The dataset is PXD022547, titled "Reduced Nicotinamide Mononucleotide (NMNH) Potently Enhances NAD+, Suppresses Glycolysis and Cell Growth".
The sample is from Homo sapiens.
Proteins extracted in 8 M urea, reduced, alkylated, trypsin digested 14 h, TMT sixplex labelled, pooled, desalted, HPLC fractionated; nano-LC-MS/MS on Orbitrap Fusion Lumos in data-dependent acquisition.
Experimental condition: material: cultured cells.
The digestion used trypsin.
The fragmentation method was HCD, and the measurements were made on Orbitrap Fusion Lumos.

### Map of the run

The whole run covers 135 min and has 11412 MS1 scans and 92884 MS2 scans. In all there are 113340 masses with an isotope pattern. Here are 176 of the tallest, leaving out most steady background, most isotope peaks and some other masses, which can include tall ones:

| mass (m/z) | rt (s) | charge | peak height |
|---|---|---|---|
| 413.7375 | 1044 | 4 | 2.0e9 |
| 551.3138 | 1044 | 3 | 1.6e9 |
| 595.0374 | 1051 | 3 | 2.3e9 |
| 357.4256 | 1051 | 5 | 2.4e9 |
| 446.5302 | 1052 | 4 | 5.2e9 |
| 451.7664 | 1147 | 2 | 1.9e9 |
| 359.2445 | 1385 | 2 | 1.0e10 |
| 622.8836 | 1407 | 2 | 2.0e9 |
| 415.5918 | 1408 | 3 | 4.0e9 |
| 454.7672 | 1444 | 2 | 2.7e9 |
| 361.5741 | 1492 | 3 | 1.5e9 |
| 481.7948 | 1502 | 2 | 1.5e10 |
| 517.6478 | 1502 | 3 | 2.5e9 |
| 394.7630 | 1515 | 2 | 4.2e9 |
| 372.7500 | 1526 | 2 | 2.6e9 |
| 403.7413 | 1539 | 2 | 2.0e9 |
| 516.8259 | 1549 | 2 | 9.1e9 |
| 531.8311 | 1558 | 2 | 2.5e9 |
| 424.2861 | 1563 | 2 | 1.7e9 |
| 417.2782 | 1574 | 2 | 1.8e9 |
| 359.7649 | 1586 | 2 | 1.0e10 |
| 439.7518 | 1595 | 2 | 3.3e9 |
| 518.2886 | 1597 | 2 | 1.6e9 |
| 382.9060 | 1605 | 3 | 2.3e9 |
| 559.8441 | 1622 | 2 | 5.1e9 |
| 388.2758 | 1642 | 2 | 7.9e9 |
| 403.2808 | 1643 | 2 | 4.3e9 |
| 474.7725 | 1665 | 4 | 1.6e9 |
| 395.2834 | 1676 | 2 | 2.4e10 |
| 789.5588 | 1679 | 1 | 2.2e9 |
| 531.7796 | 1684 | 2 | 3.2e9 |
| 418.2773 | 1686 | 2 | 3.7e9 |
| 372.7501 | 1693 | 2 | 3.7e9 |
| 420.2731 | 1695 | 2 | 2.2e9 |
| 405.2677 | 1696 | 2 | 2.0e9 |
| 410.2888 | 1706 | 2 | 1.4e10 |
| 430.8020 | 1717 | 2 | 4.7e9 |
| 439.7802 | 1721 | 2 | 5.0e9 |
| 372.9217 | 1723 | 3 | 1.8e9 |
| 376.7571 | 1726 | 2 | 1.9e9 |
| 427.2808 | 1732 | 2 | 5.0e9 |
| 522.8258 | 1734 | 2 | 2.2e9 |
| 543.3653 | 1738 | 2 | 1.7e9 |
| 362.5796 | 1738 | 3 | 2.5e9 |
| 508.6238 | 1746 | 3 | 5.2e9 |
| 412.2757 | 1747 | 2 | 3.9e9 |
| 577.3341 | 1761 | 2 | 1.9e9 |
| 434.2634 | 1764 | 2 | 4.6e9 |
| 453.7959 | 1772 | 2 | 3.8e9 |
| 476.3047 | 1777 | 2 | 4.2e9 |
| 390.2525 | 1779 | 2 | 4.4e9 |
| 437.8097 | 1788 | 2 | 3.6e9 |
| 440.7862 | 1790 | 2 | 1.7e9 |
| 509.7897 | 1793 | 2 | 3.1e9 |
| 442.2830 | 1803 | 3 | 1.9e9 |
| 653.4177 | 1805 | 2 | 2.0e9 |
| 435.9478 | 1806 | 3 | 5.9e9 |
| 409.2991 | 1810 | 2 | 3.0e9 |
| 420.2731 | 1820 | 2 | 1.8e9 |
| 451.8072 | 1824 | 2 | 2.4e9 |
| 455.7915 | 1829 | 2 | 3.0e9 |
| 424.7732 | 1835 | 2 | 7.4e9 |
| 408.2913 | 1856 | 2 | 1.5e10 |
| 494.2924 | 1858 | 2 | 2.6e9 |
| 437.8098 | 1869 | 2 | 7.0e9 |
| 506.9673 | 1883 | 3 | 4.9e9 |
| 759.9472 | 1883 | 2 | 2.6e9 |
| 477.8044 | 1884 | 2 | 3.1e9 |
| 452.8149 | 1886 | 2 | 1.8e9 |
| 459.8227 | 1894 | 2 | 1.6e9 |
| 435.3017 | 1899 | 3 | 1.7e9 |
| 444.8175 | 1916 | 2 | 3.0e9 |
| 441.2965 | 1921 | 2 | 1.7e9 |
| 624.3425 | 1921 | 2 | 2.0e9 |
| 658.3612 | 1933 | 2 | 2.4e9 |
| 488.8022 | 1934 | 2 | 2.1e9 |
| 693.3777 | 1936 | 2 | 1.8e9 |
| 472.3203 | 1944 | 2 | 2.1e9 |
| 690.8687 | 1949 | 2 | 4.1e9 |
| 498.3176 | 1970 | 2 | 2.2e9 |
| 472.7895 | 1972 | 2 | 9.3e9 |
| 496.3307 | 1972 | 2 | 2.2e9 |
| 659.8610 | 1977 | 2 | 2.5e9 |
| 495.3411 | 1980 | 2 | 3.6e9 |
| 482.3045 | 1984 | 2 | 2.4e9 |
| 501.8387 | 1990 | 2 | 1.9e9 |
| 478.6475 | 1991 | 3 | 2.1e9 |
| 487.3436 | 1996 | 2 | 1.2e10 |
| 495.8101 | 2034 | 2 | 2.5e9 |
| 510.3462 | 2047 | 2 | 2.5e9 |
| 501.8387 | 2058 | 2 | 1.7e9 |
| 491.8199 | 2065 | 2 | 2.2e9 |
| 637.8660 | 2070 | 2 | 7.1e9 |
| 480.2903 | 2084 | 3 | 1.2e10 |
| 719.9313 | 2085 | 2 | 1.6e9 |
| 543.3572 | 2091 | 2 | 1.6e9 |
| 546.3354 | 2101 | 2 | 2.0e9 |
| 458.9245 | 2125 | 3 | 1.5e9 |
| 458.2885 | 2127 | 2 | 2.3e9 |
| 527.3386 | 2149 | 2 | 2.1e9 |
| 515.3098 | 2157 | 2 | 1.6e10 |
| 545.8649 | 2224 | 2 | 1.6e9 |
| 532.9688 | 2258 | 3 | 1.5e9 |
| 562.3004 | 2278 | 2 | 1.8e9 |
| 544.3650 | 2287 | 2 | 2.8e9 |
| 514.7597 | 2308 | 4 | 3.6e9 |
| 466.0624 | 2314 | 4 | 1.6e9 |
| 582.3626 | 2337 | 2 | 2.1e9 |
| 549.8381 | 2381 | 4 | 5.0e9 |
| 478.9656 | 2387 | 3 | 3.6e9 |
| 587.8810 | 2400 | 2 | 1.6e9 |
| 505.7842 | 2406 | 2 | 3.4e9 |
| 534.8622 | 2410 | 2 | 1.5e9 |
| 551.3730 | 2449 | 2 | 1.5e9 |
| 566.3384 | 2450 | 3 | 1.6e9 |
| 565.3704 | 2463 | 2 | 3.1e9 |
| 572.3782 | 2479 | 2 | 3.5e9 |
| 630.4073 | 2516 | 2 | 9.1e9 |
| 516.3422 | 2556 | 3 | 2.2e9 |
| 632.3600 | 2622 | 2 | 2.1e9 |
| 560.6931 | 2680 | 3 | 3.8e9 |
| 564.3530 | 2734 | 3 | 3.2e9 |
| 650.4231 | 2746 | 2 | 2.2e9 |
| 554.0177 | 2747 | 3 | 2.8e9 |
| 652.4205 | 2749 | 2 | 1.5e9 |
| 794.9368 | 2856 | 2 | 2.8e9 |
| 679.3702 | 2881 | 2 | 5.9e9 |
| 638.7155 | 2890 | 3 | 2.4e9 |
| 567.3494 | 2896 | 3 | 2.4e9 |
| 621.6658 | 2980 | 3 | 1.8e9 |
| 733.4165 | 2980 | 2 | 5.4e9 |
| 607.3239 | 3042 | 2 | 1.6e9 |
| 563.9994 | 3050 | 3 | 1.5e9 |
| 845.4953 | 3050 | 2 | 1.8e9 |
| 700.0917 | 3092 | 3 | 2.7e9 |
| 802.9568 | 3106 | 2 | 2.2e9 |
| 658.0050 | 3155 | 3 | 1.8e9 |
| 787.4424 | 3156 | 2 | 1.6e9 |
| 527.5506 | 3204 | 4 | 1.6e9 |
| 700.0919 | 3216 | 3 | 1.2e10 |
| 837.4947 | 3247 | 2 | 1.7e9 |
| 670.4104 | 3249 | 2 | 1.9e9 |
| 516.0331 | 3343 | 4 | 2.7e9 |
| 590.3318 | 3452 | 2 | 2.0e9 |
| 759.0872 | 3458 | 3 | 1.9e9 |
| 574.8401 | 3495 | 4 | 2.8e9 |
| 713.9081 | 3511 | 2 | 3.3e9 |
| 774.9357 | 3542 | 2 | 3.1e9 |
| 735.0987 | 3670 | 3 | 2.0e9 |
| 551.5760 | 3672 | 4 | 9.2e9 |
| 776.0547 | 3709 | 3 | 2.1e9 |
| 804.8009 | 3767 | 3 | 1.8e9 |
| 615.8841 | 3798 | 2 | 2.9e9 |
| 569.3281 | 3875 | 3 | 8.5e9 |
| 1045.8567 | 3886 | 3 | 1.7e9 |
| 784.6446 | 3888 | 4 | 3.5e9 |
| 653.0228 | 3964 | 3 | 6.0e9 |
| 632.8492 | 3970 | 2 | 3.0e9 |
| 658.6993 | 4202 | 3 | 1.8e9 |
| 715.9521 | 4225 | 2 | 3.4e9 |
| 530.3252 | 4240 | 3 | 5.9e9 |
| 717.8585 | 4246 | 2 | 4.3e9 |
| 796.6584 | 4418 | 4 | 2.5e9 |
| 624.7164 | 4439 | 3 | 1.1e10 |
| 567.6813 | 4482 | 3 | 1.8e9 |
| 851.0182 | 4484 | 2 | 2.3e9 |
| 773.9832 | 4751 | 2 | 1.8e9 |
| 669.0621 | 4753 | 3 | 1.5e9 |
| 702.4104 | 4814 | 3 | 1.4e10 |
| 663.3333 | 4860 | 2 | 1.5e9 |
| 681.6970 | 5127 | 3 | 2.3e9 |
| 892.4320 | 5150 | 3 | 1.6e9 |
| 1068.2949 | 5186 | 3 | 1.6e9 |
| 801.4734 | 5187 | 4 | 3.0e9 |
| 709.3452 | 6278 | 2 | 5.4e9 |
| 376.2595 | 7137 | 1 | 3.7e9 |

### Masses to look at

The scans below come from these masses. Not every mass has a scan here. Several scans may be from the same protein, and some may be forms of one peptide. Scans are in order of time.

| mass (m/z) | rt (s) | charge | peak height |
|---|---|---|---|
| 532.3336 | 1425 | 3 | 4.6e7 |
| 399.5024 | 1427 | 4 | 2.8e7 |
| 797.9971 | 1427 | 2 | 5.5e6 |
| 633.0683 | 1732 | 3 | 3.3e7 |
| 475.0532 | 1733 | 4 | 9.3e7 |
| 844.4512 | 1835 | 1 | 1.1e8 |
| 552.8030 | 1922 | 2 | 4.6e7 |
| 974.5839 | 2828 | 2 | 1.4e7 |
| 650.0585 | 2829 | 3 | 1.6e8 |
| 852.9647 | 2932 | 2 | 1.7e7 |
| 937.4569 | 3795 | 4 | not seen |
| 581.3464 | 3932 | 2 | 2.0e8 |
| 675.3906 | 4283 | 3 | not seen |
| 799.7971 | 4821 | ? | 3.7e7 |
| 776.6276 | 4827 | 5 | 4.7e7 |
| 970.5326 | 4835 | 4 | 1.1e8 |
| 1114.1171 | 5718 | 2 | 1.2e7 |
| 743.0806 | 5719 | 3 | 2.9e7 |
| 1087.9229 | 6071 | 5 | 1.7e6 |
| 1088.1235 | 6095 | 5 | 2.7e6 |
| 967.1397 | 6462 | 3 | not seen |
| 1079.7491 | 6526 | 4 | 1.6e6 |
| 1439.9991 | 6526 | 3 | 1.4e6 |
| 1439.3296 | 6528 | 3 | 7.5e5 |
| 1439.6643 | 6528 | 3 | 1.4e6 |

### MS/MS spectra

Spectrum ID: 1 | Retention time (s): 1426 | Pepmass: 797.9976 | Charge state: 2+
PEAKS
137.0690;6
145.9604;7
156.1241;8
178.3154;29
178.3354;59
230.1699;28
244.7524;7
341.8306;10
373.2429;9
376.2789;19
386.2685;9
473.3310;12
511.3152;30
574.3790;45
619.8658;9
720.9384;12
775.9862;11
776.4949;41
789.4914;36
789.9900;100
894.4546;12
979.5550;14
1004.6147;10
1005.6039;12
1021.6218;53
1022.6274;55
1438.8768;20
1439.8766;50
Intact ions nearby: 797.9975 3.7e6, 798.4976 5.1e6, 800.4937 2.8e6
Explained peaks:
mz,ion
376.2789,y1
473.3310,y2
574.3790,y3
386.2685,b1
1021.6218,b4
511.3152,b4 2+
789.4914,prec-NH3 2+
230.1699,cleaved tag
1022.6274,b4 isotope
Proposed peptides: {"(+229.16)-RK(+229.16)YDTPK(+229.16)": "very likely"}
Source protein: Translocon-associated protein subunit beta (SSR2, P43308)

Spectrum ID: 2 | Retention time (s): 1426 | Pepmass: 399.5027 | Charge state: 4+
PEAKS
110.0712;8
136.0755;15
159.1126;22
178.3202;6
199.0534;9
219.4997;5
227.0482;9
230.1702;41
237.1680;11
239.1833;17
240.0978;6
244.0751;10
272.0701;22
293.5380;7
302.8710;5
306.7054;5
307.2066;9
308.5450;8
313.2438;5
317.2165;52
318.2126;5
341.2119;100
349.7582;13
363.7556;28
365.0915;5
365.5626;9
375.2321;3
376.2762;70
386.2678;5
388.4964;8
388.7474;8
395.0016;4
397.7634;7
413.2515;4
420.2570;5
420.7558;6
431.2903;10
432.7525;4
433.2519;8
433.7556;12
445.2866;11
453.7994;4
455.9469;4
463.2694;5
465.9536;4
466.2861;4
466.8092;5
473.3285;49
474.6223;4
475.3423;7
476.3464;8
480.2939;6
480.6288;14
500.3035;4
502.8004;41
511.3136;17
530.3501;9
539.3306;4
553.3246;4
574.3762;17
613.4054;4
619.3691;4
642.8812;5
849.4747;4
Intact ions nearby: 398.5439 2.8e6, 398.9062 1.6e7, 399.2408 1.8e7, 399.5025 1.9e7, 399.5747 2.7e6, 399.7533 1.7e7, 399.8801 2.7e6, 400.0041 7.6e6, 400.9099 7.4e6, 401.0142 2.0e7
Same neutral mass as scan 1, at another charge and at about the same time. Recurring here: that scan's b1, b4 2+, y1, y2 and y3.
Explained peaks:
mz,ion
376.2762,y1
473.3285,y2
237.1680,y2 2+
574.3762,y3
386.2678,b1
453.7994,b3 2+
302.8710,b3 3+
511.3136,b4 2+
341.2119,b4 3+
363.7556,b2-NH3 2+
445.2866,b3-NH3 2+
502.8004,b4-NH3 2+
553.3246,b5-NH3 2+
395.0016,prec-H2O 4+
136.0755,imm. Y
230.1702,cleaved tag
Proposed peptides: {"(+229.16)-RK(+229.16)YDTPK(+229.16)": "very likely"}
Source protein: Translocon-associated protein subunit beta (SSR2, P43308)

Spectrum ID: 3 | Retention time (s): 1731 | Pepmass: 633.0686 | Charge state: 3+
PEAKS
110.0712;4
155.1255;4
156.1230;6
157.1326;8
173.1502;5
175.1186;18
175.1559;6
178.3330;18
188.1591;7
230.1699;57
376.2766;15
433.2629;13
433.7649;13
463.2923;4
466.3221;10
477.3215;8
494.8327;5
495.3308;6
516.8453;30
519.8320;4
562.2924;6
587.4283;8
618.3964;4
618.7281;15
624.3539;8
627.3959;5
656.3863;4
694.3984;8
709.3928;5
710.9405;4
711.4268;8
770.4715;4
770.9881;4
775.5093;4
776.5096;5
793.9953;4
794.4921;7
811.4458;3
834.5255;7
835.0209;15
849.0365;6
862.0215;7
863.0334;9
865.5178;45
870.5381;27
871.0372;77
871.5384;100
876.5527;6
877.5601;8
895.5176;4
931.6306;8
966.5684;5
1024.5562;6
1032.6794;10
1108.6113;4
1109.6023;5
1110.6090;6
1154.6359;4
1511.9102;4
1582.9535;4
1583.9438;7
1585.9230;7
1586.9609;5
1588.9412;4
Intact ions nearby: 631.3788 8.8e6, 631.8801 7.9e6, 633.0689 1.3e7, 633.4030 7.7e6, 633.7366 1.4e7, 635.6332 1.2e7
Explained peaks:
mz,ion
376.2766,y1
477.3215,y2
931.6306,y4
466.3221,y4 2+
1032.6794,y5
516.8453,y5 2+
587.4283,b1
865.5178,b3
433.2629,b3 2+
966.5684,b4
710.9405,b6 2+
627.3959,prec-NH3 3+
230.1699,cleaved tag
433.7649,b3 2+ isotope
Proposed peptides: {"(+229.16)-K(+229.16)YDTPK(+229.16)TK(+229.16)": "near certain"}
Source protein: Translocon-associated protein subunit beta (SSR2, P43308)

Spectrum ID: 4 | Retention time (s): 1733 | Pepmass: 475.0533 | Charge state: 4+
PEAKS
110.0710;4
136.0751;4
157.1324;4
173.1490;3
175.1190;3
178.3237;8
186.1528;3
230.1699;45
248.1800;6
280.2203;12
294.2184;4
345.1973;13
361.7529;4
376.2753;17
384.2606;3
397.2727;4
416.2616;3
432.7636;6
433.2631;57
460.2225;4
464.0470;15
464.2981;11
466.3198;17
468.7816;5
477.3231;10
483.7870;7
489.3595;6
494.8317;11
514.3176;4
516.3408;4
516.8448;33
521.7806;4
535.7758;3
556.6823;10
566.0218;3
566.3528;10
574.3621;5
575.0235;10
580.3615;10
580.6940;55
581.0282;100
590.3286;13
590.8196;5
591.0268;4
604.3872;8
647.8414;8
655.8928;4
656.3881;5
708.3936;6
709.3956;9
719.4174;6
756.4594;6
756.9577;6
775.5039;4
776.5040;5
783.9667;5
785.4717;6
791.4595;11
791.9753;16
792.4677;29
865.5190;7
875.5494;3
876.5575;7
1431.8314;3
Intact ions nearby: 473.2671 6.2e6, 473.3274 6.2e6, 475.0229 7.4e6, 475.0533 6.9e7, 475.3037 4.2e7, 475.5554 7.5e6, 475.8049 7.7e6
The same neutral mass as scan 3, at another charge and at about the same time. Shared peaks include that scan's b3, b3 2+, y1, y2, y4 2+ and y5 2+.
Explained peaks:
mz,ion
376.2753,y1
477.3231,y2
466.3198,y4 2+
516.8448,y5 2+
574.3621,y6 2+
655.8928,y7 2+
294.2184,b1 2+
865.5190,b3
433.2631,b3 2+
483.7870,b4 2+
136.0751,imm. Y
230.1699,cleaved tag
Proposed peptides: {"(+229.16)-K(+229.16)YDTPK(+229.16)TK(+229.16)": "near certain"}
Source protein: Translocon-associated protein subunit beta (SSR2, P43308)

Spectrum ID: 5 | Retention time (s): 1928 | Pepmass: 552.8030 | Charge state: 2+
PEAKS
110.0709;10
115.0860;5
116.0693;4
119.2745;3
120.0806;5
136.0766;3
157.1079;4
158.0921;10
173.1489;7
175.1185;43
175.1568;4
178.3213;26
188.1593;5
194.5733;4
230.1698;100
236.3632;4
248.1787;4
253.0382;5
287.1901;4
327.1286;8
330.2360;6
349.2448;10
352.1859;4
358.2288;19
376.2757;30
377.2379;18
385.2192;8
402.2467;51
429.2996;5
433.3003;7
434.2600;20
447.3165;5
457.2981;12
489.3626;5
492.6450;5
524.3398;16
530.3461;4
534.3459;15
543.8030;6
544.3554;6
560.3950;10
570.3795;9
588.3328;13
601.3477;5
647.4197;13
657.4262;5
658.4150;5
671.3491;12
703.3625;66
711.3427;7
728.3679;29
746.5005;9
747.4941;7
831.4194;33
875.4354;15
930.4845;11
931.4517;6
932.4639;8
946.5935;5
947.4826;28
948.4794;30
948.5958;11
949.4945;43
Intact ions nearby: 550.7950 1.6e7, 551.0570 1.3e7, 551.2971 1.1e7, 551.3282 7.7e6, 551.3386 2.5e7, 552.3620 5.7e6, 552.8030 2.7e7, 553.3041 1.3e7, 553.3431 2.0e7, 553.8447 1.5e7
Explained peaks:
mz,ion
175.1185,y1
402.2467,y3
671.3491,y6
728.3679,y7
377.2379,b1
434.2600,b2
588.3328,b4
703.3625,b5
831.4194,b6
930.4845,b7
157.1079,y1-H2O
158.0921,y1-NH3
385.2192,y3-NH3
711.3427,y7-NH3
349.2448,a1
543.8030,prec-H2O 2+
327.1286,internal-GPGD
120.0806,imm. F
230.1698,cleaved tag
Proposed peptides: {"(+229.16)-FGPGDQVR": "near certain"}
Source protein: Arf-GAP with coiled-coil, ANK repeat and PH domain-containing protein 2 (ACAP2, Q15057)

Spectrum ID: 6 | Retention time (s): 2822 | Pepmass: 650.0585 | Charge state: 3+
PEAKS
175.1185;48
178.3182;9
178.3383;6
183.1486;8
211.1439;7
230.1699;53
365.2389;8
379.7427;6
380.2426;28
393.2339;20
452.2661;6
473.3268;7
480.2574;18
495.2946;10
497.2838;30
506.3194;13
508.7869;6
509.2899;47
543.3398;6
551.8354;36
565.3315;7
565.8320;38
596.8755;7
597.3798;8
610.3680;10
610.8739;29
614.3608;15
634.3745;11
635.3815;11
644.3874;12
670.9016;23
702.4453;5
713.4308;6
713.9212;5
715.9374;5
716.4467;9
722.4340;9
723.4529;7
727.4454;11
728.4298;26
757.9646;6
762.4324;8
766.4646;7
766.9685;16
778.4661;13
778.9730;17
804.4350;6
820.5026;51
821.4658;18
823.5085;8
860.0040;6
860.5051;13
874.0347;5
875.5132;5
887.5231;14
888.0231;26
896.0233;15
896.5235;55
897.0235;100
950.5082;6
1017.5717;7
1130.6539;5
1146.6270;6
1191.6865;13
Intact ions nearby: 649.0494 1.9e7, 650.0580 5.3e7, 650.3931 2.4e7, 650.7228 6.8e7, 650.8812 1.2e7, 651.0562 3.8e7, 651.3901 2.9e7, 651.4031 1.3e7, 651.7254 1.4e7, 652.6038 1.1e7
Explained peaks:
mz,ion
175.1185,y1
728.4298,y6
543.3398,y7 2+
778.4661,y11 2+
393.2339,b1
506.3194,b2
634.3745,b3
762.4324,b4
610.8739,b6 2+
715.9374,b8 2+
766.4646,b9 2+
887.5231,b11 2+
614.3608,y5-NH3
757.9646,b9-NH3 2+
365.2389,a1
644.3874,prec-NH3 3+
230.1699,cleaved tag
778.9730,y11 2+ isotope
888.0231,b11 2+ isotope
Proposed peptides: {"(+229.16)-YIQQTK(+229.16)PLTLER": "near certain"}
Source protein: Cleavage and polyadenylation specificity factor subunit 5 (NUDT21, O43809)

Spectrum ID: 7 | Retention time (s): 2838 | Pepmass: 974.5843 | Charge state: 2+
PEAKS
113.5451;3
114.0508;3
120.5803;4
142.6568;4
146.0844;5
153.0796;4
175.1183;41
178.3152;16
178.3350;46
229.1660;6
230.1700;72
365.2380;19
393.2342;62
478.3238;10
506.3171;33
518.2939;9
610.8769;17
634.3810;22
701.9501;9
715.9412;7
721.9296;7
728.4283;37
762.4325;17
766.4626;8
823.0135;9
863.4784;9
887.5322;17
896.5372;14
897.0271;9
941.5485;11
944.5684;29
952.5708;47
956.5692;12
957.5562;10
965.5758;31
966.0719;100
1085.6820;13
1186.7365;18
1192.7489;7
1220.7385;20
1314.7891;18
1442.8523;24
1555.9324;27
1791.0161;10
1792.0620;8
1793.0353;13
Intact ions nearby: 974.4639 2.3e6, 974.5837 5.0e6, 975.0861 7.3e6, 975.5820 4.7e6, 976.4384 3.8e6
Same neutral mass as scan 6, at another charge and at about the same time. Shared peaks include that scan's b3, b4, b6 2+, b8 2+, b9 2+, b11 2+, y1 and y6.
Explained peaks:
mz,ion
175.1183,y1
518.2939,y4
728.4283,y6
1085.6820,y7
1186.7365,y8
1314.7891,y9
1442.8523,y10
721.9296,y10 2+
1555.9324,y11
393.2342,b1
506.3171,b2
634.3810,b3
762.4325,b4
863.4784,b5
1220.7385,b6
610.8769,b6 2+
715.9412,b8 2+
766.4626,b9 2+
823.0135,b10 2+
887.5322,b11 2+
365.2380,a1
478.3238,a2
1192.7489,a6
965.5758,prec-H2O 2+
966.0719,prec-NH3 2+
230.1700,cleaved tag
Proposed peptides: {"(+229.16)-YIQQTK(+229.16)PLTLER": "near certain"}
Source protein: Cleavage and polyadenylation specificity factor subunit 5 (NUDT21, O43809)

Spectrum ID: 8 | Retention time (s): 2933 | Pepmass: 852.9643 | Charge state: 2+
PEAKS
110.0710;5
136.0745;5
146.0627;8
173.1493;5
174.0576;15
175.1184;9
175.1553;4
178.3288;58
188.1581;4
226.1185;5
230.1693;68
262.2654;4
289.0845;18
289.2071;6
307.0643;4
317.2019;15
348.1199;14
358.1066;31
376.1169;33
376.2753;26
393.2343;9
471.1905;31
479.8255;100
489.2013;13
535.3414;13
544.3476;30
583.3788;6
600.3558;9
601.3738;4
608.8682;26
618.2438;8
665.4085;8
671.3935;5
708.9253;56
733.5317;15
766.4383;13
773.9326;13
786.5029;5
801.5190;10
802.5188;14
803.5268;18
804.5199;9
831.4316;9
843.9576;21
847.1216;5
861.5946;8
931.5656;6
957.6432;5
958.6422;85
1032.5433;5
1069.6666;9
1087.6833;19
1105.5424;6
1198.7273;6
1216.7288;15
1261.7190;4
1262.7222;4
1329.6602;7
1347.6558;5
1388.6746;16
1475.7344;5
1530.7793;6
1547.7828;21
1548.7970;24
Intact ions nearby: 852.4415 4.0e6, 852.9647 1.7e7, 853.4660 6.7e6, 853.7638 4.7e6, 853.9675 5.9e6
Explained peaks:
mz,ion
376.2753,y1
733.5317,y2
861.5946,y3
958.6422,y4
1087.6833,y5
544.3476,y5 2+
1216.7288,y6
608.8682,y6 2+
665.4085,y7 2+
708.9253,y8 2+
766.4383,y9 2+
174.0576,b1
289.0845,b2
376.1169,b3
489.2013,b4
618.2438,b5
1329.6602,b9
1069.6666,y5-H2O
535.3414,y5-H2O 2+
1198.7273,y6-H2O
600.3558,y6-NH3 2+
358.1066,b3-H2O
471.1905,b4-H2O
146.0627,a1
348.1199,a3
843.9576,prec-H2O 2+
226.1185,internal-PQ
583.3788,internal-PQK(+229.16)
230.1693,cleaved tag
Proposed peptides: {"(+42.01)-MDSLEEPQK(+229.16)K(+229.16)": "near certain"}
Source protein: Activating transcription factor 7-interacting protein 1 (ATF7IP, Q6VMQ6)

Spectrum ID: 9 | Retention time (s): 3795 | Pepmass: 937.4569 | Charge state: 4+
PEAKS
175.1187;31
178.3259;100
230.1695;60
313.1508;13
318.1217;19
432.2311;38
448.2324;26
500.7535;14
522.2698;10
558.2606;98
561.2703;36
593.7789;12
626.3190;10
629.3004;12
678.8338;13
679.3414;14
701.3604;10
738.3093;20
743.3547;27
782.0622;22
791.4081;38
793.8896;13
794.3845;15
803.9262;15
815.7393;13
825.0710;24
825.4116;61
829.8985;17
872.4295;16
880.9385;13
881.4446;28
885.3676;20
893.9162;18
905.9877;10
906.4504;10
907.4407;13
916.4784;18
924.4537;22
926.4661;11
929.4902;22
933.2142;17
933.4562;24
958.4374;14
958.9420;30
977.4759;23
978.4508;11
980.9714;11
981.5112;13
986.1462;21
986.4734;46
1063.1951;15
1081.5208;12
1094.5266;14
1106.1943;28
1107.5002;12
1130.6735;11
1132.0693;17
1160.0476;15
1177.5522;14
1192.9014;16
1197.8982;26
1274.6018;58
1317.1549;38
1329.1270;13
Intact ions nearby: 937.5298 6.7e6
Explained peaks:
mz,ion
175.1187,y1
448.2324,y3
791.4081,y6
906.4504,y7
977.4759,y8
1177.5522,y10
1274.6018,y11
916.4784,y14 2+
432.2311,b2
561.2703,b3
500.7535,b7 2+
558.2606,b8 2+
593.7789,b9 2+
629.3004,b10 2+
678.8338,b11 2+
743.3547,b12 2+
793.8896,b13 2+
893.9162,b15 2+
958.4374,b16 2+
782.0622,b18 3+
825.0710,b19 3+
986.1462,b24 3+
318.1217,y2-NH3
872.4295,y13-NH3 2+
933.2142,prec-NH3 4+
230.1695,cleaved tag
679.3414,b11 2+ isotope
794.3845,b13 2+ isotope
825.4116,b19 3+ isotope
958.9420,b16 2+ isotope
986.4734,b24 3+ isotope
Proposed peptides: {"(+229.16)-SDEPARDDAAVETAEEAK(+229.16)EPAEADITELC(+57.02)R": "near certain"}
Source protein: Biogenesis of lysosome-related organelles complex 1 subunit 2 (BLOC1S2, Q6QNY1)

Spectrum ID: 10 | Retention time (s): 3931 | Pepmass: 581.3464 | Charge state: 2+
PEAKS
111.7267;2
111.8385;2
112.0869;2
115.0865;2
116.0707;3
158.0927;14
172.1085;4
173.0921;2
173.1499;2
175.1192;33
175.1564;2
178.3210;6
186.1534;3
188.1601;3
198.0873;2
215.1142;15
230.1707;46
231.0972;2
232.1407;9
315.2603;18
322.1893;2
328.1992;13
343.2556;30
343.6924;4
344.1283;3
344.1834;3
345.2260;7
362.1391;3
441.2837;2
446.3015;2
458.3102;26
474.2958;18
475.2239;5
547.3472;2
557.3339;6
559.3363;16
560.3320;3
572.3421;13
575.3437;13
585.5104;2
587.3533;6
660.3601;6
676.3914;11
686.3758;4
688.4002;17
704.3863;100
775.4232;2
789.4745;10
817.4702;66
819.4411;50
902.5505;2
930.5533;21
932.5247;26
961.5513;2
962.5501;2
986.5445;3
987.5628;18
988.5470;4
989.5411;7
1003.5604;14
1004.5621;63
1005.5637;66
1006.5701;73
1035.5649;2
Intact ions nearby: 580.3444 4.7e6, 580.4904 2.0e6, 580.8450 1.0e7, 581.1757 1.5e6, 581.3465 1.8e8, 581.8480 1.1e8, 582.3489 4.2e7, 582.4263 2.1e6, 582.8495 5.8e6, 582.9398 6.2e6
Explained peaks:
mz,ion
175.1192,y1
232.1407,y2
345.2260,y3
458.3102,y4
587.3533,y5
688.4002,y6
819.4411,y7
343.2556,b1
474.2958,b2
575.3437,b3
704.3863,b4
817.4702,b5
930.5533,b6
158.0927,y1-NH3
215.1142,y2-NH3
328.1992,y3-NH3
441.2837,y4-NH3
557.3339,b3-H2O
686.3758,b4-H2O
315.2603,a1
446.3015,a2
547.3472,a3
676.3914,a4
789.4745,a5
572.3421,prec-H2O 2+
231.0972,internal-TE
344.1283,internal-MTE-H2O
344.1834,internal-TEI
362.1391,internal-MTE
475.2239,internal-MTEI
112.0869,imm. R-NH3
230.1707,cleaved tag
Proposed peptides: {"(+229.16)-LMTEILGR": "near certain"}
Source protein: Cleavage and polyadenylation specificity factor subunit 5 (NUDT21, O43809)

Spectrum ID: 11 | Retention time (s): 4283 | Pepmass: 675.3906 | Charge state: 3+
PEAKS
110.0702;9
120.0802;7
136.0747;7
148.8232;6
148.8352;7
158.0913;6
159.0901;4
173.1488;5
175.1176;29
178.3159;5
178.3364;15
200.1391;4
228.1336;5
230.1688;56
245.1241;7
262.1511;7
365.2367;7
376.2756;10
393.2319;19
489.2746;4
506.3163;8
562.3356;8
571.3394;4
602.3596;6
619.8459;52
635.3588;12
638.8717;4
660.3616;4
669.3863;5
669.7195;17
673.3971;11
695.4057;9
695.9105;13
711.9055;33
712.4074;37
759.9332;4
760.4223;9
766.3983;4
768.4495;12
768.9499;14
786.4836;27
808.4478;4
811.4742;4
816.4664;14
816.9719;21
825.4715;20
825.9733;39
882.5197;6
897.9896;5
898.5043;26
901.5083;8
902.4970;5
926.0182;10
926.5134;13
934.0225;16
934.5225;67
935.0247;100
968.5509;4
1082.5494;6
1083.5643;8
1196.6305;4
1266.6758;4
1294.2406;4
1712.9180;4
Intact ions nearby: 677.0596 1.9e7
Explained peaks:
mz,ion
175.1176,y1
262.1511,y2
489.2746,y4
602.3596,y5
673.3971,y6
786.4836,y7
901.5083,y8
695.4057,y10 2+
759.9332,y11 2+
816.4664,y12 2+
393.2319,b1
506.3163,b2
635.3588,b3
766.3983,b4
562.3356,b5 2+
619.8459,b6 2+
711.9055,b8 2+
768.4495,b9 2+
825.4715,b10 2+
158.0913,y1-NH3
245.1241,y2-NH3
365.2367,a1
669.3863,prec-H2O 3+
669.7195,prec-NH3 3+
136.0747,imm. Y
230.1688,cleaved tag
695.9105,y10 2+ isotope
712.4074,b8 2+ isotope
768.9499,b9 2+ isotope
816.9719,y12 2+ isotope
Proposed peptides: {"(+229.16)-YLEMK(+229.16)DIAINISR": "near certain"}
Source protein: Biogenesis of lysosome-related organelles complex 1 subunit 2 (BLOC1S2, Q6QNY1)

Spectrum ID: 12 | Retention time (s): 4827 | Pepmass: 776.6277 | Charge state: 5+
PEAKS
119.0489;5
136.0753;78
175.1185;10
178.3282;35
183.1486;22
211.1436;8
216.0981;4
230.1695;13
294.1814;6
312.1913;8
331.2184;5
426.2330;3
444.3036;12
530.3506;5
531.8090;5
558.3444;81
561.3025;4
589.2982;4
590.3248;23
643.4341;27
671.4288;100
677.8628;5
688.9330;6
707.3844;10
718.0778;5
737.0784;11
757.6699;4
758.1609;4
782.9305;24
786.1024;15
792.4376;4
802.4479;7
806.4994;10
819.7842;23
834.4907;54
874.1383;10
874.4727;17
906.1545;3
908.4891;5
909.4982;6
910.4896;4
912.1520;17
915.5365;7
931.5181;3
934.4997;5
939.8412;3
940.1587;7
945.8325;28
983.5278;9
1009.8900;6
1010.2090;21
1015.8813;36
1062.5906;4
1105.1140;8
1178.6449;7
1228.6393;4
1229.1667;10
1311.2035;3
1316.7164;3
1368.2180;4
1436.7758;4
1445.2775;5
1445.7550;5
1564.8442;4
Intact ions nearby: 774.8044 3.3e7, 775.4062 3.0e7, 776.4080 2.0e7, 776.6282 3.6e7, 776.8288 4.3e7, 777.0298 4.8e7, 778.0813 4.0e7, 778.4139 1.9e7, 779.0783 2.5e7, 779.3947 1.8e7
Explained peaks:
mz,ion
175.1185,y1
590.3248,y6
531.8090,y8 2+
677.8628,y10 2+
1564.8442,y12
782.9305,y12 2+
718.0778,y15 3+
1105.1140,y16 2+
737.0784,y16 3+
1178.6449,y17 2+
786.1024,y17 3+
1229.1667,y18 2+
819.7842,y18 3+
874.1383,y19 3+
912.1520,y20 3+
945.8325,y21 3+
983.5278,y22 3+
1015.8813,y23 3+
331.2184,b1
444.3036,b2
558.3444,b3
671.4288,b4
834.4907,b5
530.3506,a3
643.4341,a4
806.4994,a5
183.1486,internal-PL-CO
211.1436,internal-PL
216.0981,internal-TN
294.1814,internal-PLT-H2O
312.1913,internal-PLT
426.2330,internal-PLTN
589.2982,internal-PLTNY
136.0753,imm. Y
230.1695,cleaved tag
874.4727,y19 3+ isotope
Proposed peptides: {"(+229.16)-TINLYPLTNYTFGTK(+229.16)EPLYEK(+229.16)DSSVAAR": "near certain"}
Source protein: Cleavage and polyadenylation specificity factor subunit 5 (NUDT21, O43809)

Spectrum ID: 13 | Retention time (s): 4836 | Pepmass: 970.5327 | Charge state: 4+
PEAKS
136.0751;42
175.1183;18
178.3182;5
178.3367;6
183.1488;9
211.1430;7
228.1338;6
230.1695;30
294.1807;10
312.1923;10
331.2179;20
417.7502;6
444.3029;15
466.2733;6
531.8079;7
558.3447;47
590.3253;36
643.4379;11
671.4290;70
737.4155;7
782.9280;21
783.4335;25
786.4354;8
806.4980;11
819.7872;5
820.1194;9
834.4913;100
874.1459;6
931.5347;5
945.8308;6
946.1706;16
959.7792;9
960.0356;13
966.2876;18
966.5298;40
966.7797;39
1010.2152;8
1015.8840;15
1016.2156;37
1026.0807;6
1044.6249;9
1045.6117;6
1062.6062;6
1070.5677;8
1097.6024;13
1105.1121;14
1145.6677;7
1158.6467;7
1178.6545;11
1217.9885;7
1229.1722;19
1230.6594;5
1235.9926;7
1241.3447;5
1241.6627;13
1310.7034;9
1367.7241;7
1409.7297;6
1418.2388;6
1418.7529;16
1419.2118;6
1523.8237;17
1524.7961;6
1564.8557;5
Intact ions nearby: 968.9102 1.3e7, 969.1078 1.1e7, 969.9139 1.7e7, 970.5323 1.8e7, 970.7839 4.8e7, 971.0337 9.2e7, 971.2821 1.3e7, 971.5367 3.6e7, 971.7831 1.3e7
The same neutral mass as scan 12, in a different charge state and at about the same time. Recurring here: scan 12's y12 2+, y16 2+, y17 2+, y18 2+, y18 3+, y19 3+, y21 3+ and y23 3+.
Explained peaks:
mz,ion
175.1183,y1
590.3253,y6
1062.6062,y8
531.8079,y8 2+
1564.8557,y12
782.9280,y12 2+
1026.0807,y14 2+
1105.1121,y16 2+
1178.6545,y17 2+
1229.1722,y18 2+
819.7872,y18 3+
1310.7034,y19 2+
874.1459,y19 3+
1367.7241,y20 2+
1418.2388,y21 2+
945.8308,y21 3+
1015.8840,y23 3+
331.2179,b1
444.3029,b2
558.3447,b3
671.4290,b4
834.4913,b5
931.5347,b6
1044.6249,b7
1145.6677,b8
1523.8237,b11
1409.7297,y21-NH3 2+
643.4379,a4
806.4980,a5
966.2876,prec-NH3 4+
183.1488,internal-PL-CO
211.1430,internal-PL
228.1338,internal-IN
294.1807,internal-PLT-H2O
312.1923,internal-PLT
136.0751,imm. Y
230.1695,cleaved tag
783.4335,y12 2+ isotope
820.1194,y18 3+ isotope
946.1706,y21 3+ isotope
966.5298,prec-NH3 4+ isotope
966.7797,prec-NH3 4+ 2nd isotope
1016.2156,y23 3+ isotope
Proposed peptides: {"(+229.16)-TINLYPLTNYTFGTK(+229.16)EPLYEK(+229.16)DSSVAAR": "near certain"}
Source protein: Cleavage and polyadenylation specificity factor subunit 5 (NUDT21, O43809)

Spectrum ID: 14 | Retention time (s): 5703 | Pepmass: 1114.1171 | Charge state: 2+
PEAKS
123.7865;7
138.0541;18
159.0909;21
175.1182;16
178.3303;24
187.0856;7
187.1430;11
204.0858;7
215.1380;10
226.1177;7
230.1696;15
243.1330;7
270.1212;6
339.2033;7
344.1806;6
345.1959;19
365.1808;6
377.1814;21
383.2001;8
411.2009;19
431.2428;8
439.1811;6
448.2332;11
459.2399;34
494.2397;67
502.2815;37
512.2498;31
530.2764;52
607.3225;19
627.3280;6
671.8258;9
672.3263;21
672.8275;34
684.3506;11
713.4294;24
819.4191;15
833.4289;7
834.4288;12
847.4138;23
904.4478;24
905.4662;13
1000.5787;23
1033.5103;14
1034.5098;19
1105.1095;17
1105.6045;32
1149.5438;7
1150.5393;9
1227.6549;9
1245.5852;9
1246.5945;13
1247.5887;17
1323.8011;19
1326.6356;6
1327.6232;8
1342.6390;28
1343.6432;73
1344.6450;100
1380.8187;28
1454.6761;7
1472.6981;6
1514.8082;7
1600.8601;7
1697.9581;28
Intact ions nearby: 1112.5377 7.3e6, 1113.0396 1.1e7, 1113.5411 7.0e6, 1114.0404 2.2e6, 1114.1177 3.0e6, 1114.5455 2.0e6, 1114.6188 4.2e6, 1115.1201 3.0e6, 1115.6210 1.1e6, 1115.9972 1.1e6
Explained peaks:
mz,ion
175.1182,y1
713.4294,y6
1000.5787,y9
1323.8011,y12
1380.8187,y13
1697.9581,y16
345.1959,b1
459.2399,b2
530.2764,b3
627.3280,b4
684.3506,b5
847.4138,b6
1227.6549,b10
1514.8082,b13
431.2428,a2
502.2815,a3
819.4191,a6
1105.1095,prec-H2O 2+
1105.6045,prec-NH3 2+
226.1177,internal-APG
339.2033,internal-LPQ
230.1696,cleaved tag
Proposed peptides: {"(+229.16)-DNAPGYGPIISSLPQLLSR": "near certain"}
Source protein: Cleavage and polyadenylation specificity factor subunit 5 (NUDT21, O43809)

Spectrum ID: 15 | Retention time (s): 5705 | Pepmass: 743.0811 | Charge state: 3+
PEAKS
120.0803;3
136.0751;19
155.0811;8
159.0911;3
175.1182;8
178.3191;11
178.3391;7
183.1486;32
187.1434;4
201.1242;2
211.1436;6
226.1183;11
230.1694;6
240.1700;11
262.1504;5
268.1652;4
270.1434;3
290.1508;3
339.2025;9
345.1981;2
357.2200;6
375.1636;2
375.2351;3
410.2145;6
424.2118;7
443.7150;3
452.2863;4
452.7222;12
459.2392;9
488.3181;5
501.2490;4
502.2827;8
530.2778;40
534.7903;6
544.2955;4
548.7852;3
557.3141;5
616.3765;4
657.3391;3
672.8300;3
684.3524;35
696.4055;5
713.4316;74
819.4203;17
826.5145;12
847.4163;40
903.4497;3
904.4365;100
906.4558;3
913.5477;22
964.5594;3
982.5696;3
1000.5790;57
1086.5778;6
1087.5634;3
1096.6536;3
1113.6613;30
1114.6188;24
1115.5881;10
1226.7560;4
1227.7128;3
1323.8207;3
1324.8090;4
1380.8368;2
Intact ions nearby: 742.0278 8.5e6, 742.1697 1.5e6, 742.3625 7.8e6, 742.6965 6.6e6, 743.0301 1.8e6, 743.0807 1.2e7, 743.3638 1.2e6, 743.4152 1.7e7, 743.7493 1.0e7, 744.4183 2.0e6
The same neutral mass as scan 14, at another charge and at about the same time. Shared peaks include that scan's b2, b3, b5, b6, y1, y6, y9 and y13.
Explained peaks:
mz,ion
175.1182,y1
262.1504,y2
375.2351,y3
488.3181,y4
616.3765,y5
713.4316,y6
357.2200,y6 2+
826.5145,y7
913.5477,y8
1000.5790,y9
1113.6613,y10
1226.7560,y11
1380.8368,y13
345.1981,b1
459.2392,b2
530.2778,b3
684.3524,b5
847.4163,b6
904.4365,b7
696.4055,y6-NH3
982.5696,y9-H2O
502.2827,a3
819.4203,a6
155.0811,internal-PG
183.1486,internal-PI-CO
201.1242,internal-IS
211.1436,internal-PI
226.1183,internal-PQ
268.1652,internal-GPI
339.2025,internal-LPQ
375.1636,internal-PGYG
452.2863,internal-LPQL
136.0751,imm. Y
230.1694,cleaved tag
Proposed peptides: {"(+229.16)-DNAPGYGPIISSLPQLLSR": "near certain"}
Source protein: Cleavage and polyadenylation specificity factor subunit 5 (NUDT21, O43809)

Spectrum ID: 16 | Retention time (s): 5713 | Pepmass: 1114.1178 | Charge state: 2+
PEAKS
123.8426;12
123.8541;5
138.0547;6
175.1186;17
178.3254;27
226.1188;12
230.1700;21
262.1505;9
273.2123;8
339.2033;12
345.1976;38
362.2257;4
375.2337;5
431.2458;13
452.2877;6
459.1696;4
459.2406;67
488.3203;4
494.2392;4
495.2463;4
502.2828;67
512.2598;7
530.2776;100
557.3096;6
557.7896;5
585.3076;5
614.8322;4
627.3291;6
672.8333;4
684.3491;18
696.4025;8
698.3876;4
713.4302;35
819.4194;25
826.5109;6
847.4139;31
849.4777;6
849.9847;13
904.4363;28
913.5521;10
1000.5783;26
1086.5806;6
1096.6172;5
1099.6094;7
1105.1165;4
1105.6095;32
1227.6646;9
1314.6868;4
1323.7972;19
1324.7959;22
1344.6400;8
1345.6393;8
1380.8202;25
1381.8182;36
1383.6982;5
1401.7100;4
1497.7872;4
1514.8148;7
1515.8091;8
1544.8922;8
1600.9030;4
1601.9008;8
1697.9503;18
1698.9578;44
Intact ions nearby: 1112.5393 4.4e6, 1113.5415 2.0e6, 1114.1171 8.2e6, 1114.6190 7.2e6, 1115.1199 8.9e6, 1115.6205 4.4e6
Same neutral mass as scan 15, at another charge and at about the same time. Shared peaks include that scan's y2, y3, y4, y6, y7, y8, y9 and y13.
Explained peaks:
mz,ion
175.1186,y1
262.1505,y2
375.2337,y3
488.3203,y4
713.4302,y6
826.5109,y7
913.5521,y8
1000.5783,y9
1323.7972,y12
1380.8202,y13
1600.9030,y15
1697.9503,y16
849.4777,y16 2+
345.1976,b1
459.2406,b2
530.2776,b3
627.3291,b4
684.3491,b5
847.4139,b6
904.4363,b7
1227.6646,b10
1314.6868,b11
1401.7100,b12
1514.8148,b13
696.4025,y6-NH3
512.2598,b3-H2O
1383.6982,b12-H2O
1497.7872,b13-NH3
431.2458,a2
502.2828,a3
819.4194,a6
1105.1165,prec-H2O 2+
1105.6095,prec-NH3 2+
226.1188,internal-PQ
339.2033,internal-LPQ
452.2877,internal-LPQL
230.1700,cleaved tag
1324.7959,y12 isotope
1381.8182,y13 isotope
1515.8091,b13 isotope
1601.9008,y15 isotope
Proposed peptides: {"(+229.16)-DNAPGYGPIISSLPQLLSR": "near certain"}
Source protein: Cleavage and polyadenylation specificity factor subunit 5 (NUDT21, O43809)

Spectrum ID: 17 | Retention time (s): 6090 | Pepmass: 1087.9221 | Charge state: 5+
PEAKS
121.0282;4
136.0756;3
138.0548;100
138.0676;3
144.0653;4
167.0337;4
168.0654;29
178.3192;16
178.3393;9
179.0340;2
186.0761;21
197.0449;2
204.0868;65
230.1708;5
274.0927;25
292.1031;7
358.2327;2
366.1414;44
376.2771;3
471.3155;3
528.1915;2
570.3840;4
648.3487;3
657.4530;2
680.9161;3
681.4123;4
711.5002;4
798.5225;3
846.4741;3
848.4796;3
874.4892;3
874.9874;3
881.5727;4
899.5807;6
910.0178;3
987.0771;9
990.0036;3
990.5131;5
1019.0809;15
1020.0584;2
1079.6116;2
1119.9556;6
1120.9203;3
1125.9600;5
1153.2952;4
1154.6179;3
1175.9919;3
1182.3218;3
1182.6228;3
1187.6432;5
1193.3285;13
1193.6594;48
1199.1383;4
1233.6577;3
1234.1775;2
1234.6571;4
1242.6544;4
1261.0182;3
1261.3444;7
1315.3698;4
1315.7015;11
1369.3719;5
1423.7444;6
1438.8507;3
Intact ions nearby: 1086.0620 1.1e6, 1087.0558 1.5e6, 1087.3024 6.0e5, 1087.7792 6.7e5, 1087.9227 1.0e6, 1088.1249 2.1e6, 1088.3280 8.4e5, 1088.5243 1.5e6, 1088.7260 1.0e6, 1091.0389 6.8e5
Explained peaks:
mz,ion
648.3487,y5
680.9161,y9 2+
874.4892,y14 2+
910.0178,y15 2+
1182.6228,y20 2+
358.2327,b1
471.3155,b2
570.3840,b3
1242.6544,b20-NH3 2+
138.0548,ox HexNAc fragment
144.0653,ox HexNAc fragment
168.0654,ox HexNAc-2H2O
186.0761,ox HexNAc-H2O
204.0868,ox HexNAc
366.1414,ox HexHexNAc
528.1915,ox Hex2HexNAc
1193.3285,Y1 3+
1261.0182,Y2 3+
230.1708,cleaved tag
681.4123,y9 2+ isotope
874.9874,y14 2+ isotope
1193.6594,Y1 3+ isotope
1261.3444,Y2 3+ isotope
Proposed peptides: {"(+229.16)-QLVLNLTGNTLC(+57.02)AGGASDEK(+229.16)LISLIC(+57.02)R with an N-glycan of about 2061 Da, composition not settled": "very likely"}
Source protein: Podocalyxin (PODXL, O00592)

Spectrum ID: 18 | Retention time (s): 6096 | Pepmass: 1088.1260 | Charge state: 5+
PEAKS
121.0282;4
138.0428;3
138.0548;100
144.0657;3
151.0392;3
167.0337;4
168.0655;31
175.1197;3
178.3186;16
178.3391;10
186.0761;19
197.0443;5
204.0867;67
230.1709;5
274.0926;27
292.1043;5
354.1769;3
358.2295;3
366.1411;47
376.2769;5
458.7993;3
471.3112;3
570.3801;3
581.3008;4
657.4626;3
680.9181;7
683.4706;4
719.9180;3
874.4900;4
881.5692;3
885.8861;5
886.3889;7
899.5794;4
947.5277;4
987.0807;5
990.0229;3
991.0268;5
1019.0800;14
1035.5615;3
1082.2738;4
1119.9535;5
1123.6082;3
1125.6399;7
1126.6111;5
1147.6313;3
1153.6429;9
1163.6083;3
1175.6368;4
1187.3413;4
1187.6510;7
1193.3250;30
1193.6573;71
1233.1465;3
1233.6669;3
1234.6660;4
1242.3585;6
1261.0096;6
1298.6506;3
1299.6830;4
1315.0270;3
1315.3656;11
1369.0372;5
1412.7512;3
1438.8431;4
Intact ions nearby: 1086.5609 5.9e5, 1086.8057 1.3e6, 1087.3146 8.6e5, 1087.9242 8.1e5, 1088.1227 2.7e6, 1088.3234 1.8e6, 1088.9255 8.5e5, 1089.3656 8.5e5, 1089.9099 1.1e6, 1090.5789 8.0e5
Explained peaks:
mz,ion
175.1197,y1
680.9181,y9 2+
874.4900,y14 2+
990.0229,y16 2+
1233.1465,y21 2+
358.2295,b1
471.3112,b2
570.3801,b3
683.4706,b4
138.0548,ox HexNAc fragment
144.0657,ox HexNAc fragment
168.0655,ox HexNAc-2H2O
186.0761,ox HexNAc-H2O
204.0867,ox HexNAc
366.1411,ox HexHexNAc
1125.6399,Y0 3+
1193.3250,Y1 3+
1261.0096,Y2 3+
1315.0270,Y3 3+
1369.0372,Y4 3+
230.1709,cleaved tag
1193.6573,Y1 3+ isotope
1315.3656,Y3 3+ isotope
Proposed peptides: {"(+229.16)-QLVLNLTGNTLC(+57.02)AGGASDEK(+229.16)LISLIC(+57.02)R with an N-glycan of about 2061 Da, composition not settled, taking the precursor as the M+1 isotope peak": "very likely"}
Source protein: Podocalyxin (PODXL, O00592)

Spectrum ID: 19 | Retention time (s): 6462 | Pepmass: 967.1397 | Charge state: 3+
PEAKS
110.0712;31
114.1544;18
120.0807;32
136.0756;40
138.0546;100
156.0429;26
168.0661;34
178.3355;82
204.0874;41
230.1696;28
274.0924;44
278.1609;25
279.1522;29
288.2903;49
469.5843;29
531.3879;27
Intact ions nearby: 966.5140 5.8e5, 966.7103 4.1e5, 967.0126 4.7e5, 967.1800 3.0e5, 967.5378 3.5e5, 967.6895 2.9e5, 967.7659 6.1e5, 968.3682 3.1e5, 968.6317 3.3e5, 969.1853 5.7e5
Explained peaks: no assignments
Proposed peptides: none found

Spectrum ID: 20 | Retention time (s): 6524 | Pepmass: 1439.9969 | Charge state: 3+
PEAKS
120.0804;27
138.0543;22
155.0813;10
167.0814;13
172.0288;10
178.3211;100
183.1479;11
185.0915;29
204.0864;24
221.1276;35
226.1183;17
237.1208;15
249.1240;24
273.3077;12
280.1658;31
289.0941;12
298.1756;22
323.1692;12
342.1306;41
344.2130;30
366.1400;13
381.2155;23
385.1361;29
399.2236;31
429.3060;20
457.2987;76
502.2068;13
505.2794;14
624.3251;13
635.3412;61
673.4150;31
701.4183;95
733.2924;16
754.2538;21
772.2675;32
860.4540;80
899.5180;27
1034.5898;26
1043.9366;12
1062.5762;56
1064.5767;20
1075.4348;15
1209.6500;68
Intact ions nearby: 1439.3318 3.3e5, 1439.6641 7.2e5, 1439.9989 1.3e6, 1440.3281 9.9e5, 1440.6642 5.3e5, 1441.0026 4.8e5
Explained peaks:
mz,ion
237.1208,y2
635.3412,y6
860.4540,y9
344.2130,b1
457.2987,b2
701.4183,b4
899.5180,b6
1062.5762,b7
1209.6500,b8
429.3060,a2
1034.5898,a7
155.0813,internal-PG
167.0814,internal-PS-H2O
185.0915,internal-PS
221.1276,internal-TF-CO
226.1183,internal-QP
249.1240,internal-TF
280.1658,internal-PSI-H2O
289.0941,internal-C(+57.02)Q
298.1756,internal-PSI
323.1692,internal-PGAP
342.1306,internal-PED
385.1361,internal-PDGD
399.2236,internal-PSIT
502.2068,internal-NVC(+57.02)Q
120.0804,imm. F
Proposed peptides: {"(+229.16)-NLPFPTYFPDGDEEELPEDLYDENVC(+57.02)QPGAPSITFA with an M+2 precursor": "very likely"}
Source protein: Large ribosomal subunit protein uL3m (MRPL3, P09001)

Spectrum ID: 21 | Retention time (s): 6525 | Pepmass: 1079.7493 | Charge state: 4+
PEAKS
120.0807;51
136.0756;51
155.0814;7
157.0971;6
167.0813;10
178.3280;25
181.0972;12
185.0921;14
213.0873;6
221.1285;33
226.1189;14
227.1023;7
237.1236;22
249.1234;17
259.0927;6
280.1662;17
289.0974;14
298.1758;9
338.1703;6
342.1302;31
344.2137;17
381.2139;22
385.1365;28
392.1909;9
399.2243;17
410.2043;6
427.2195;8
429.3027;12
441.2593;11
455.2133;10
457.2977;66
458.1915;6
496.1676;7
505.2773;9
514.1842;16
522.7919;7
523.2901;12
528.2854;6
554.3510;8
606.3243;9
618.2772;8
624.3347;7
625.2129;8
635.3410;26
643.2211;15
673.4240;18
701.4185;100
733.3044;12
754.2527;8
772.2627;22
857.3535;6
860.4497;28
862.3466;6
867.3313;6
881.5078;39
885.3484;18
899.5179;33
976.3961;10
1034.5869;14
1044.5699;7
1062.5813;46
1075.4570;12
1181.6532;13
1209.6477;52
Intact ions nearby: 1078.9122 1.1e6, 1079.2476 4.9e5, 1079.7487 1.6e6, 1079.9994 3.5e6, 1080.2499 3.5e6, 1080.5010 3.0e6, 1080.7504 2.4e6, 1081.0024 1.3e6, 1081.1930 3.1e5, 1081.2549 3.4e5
Explained peaks:
mz,ion
237.1236,y2
338.1703,y3
635.3410,y6
860.4497,y9
344.2137,b1
457.2977,b2
554.3510,b3
701.4185,b4
899.5179,b6
1062.5813,b7
1209.6477,b8
881.5078,b6-H2O
1044.5699,b7-H2O
429.3027,a2
673.4240,a4
1034.5869,a7
1181.6532,a8
155.0814,internal-PG
157.0971,internal-PS-CO
167.0813,internal-PS-H2O
185.0921,internal-PS
213.0873,internal-PD
221.1285,internal-TF-CO
226.1189,internal-QP
227.1023,internal-PE
249.1234,internal-TF
259.0927,internal-EE
280.1662,internal-PSI-H2O
289.0974,internal-C(+57.02)Q
298.1758,internal-PSI
342.1302,internal-PED
385.1365,internal-PDGD
399.2243,internal-PSIT
410.2043,internal-PGAPS
455.2133,internal-LPED
458.1915,internal-DENV
523.2901,internal-PGAPSI
618.2772,internal-PEDLY
643.2211,internal-PDGDEE
733.3044,internal-PEDLYD
120.0807,imm. F
136.0756,imm. Y
Proposed peptides: {"(+229.16)-NLPFPTYFPDGDEEELPEDLYDENVC(+57.02)QPGAPSITFA": "very likely"}
Source protein: Large ribosomal subunit protein uL3m (MRPL3, P09001)

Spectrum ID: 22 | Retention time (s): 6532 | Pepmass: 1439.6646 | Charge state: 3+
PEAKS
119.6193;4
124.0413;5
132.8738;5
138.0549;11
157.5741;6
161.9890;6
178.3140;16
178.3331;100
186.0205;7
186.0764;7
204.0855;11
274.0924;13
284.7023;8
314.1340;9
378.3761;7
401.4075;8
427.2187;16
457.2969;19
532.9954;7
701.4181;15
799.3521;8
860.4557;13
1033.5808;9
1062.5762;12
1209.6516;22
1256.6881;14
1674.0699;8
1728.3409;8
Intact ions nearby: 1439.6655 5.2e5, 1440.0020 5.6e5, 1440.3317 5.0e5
Explained peaks:
mz,ion
860.4557,y9
457.2969,b2
701.4181,b4
1062.5762,b7
1209.6516,b8
Proposed peptides: {"(+229.16)-NLPFPTYFPDGDEEELPEDLYDENVC(+57.02)QPGAPSITFA with an M+1 precursor": "toss-up"}
Source protein: Large ribosomal subunit protein uL3m (MRPL3, P09001), if the peptide is right

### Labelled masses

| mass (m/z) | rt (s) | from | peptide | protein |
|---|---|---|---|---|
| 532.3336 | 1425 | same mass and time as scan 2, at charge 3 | (+229.16)-RK(+229.16)YDTPK(+229.16) | SSR2 |
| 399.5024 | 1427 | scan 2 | (+229.16)-RK(+229.16)YDTPK(+229.16) | SSR2 |
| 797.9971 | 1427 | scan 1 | (+229.16)-RK(+229.16)YDTPK(+229.16) | SSR2 |
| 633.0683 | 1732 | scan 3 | (+229.16)-K(+229.16)YDTPK(+229.16)TK(+229.16) | SSR2 |
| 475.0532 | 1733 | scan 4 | (+229.16)-K(+229.16)YDTPK(+229.16)TK(+229.16) | SSR2 |
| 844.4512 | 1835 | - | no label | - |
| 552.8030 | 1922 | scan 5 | (+229.16)-FGPGDQVR | ACAP2 |
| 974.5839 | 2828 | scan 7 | (+229.16)-YIQQTK(+229.16)PLTLER | NUDT21 |
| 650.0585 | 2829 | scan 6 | (+229.16)-YIQQTK(+229.16)PLTLER | NUDT21 |
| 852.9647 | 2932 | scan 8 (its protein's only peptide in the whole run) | (+42.01)-MDSLEEPQK(+229.16)K(+229.16) | ATF7IP (rests on one peptide) |
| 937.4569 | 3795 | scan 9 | (+229.16)-SDEPARDDAAVETAEEAK(+229.16)EPAEADITELC(+57.02)R | BLOC1S2 |
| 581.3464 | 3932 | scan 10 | (+229.16)-LMTEILGR | NUDT21 |
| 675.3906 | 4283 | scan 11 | (+229.16)-YLEMK(+229.16)DIAINISR | BLOC1S2 |
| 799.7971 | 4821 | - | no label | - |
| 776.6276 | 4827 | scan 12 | (+229.16)-TINLYPLTNYTFGTK(+229.16)EPLYEK(+229.16)DSSVAAR | NUDT21 |
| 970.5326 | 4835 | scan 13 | (+229.16)-TINLYPLTNYTFGTK(+229.16)EPLYEK(+229.16)DSSVAAR | NUDT21 |
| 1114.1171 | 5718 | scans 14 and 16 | (+229.16)-DNAPGYGPIISSLPQLLSR | NUDT21 |
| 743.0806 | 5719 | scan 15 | (+229.16)-DNAPGYGPIISSLPQLLSR | NUDT21 |
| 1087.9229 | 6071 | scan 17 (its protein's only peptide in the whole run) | (+229.16)-QLVLNLTGNTLC(+57.02)AGGASDEK(+229.16)LISLIC(+57.02)R carrying about 2061 Da of N-glycan of unsettled composition | PODXL (rests on one peptide) |
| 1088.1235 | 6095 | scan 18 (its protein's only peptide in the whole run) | (+229.16)-QLVLNLTGNTLC(+57.02)AGGASDEK(+229.16)LISLIC(+57.02)R with an N-glycan of about 2061 Da, composition not settled, taking the precursor as the M+1 isotope peak | PODXL (rests on one peptide) |
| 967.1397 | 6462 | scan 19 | no label | - |
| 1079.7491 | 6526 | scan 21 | (+229.16)-NLPFPTYFPDGDEEELPEDLYDENVC(+57.02)QPGAPSITFA | MRPL3 |
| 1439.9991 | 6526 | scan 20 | (+229.16)-NLPFPTYFPDGDEEELPEDLYDENVC(+57.02)QPGAPSITFA with an M+2 precursor | MRPL3 |
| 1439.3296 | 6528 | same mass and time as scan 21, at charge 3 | (+229.16)-NLPFPTYFPDGDEEELPEDLYDENVC(+57.02)QPGAPSITFA | MRPL3 |
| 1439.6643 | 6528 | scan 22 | (+229.16)-NLPFPTYFPDGDEEELPEDLYDENVC(+57.02)QPGAPSITFA with an M+1 precursor (uncertain) | MRPL3, if the peptide is right |

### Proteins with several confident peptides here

- Scans 1, 2, 3 and 4: 2 peptides of Translocon-associated protein subunit beta (SSR2, P43308). These scans cover residues 173-181 of its 183 residues.
- Scans 6, 7, 10, 12, 13, 14, 15 and 16: 4 peptides of Cleavage and polyadenylation specificity factor subunit 5 (NUDT21, O43809). These scans cover residues 24-63, 124-131 and 203-221 of its 227 residues.
- Scans 9 and 11: 2 peptides of Biogenesis of lysosome-related organelles complex 1 subunit 2 (BLOC1S2, Q6QNY1). These scans cover residues 13-42 and 77-89 of its 142 residues.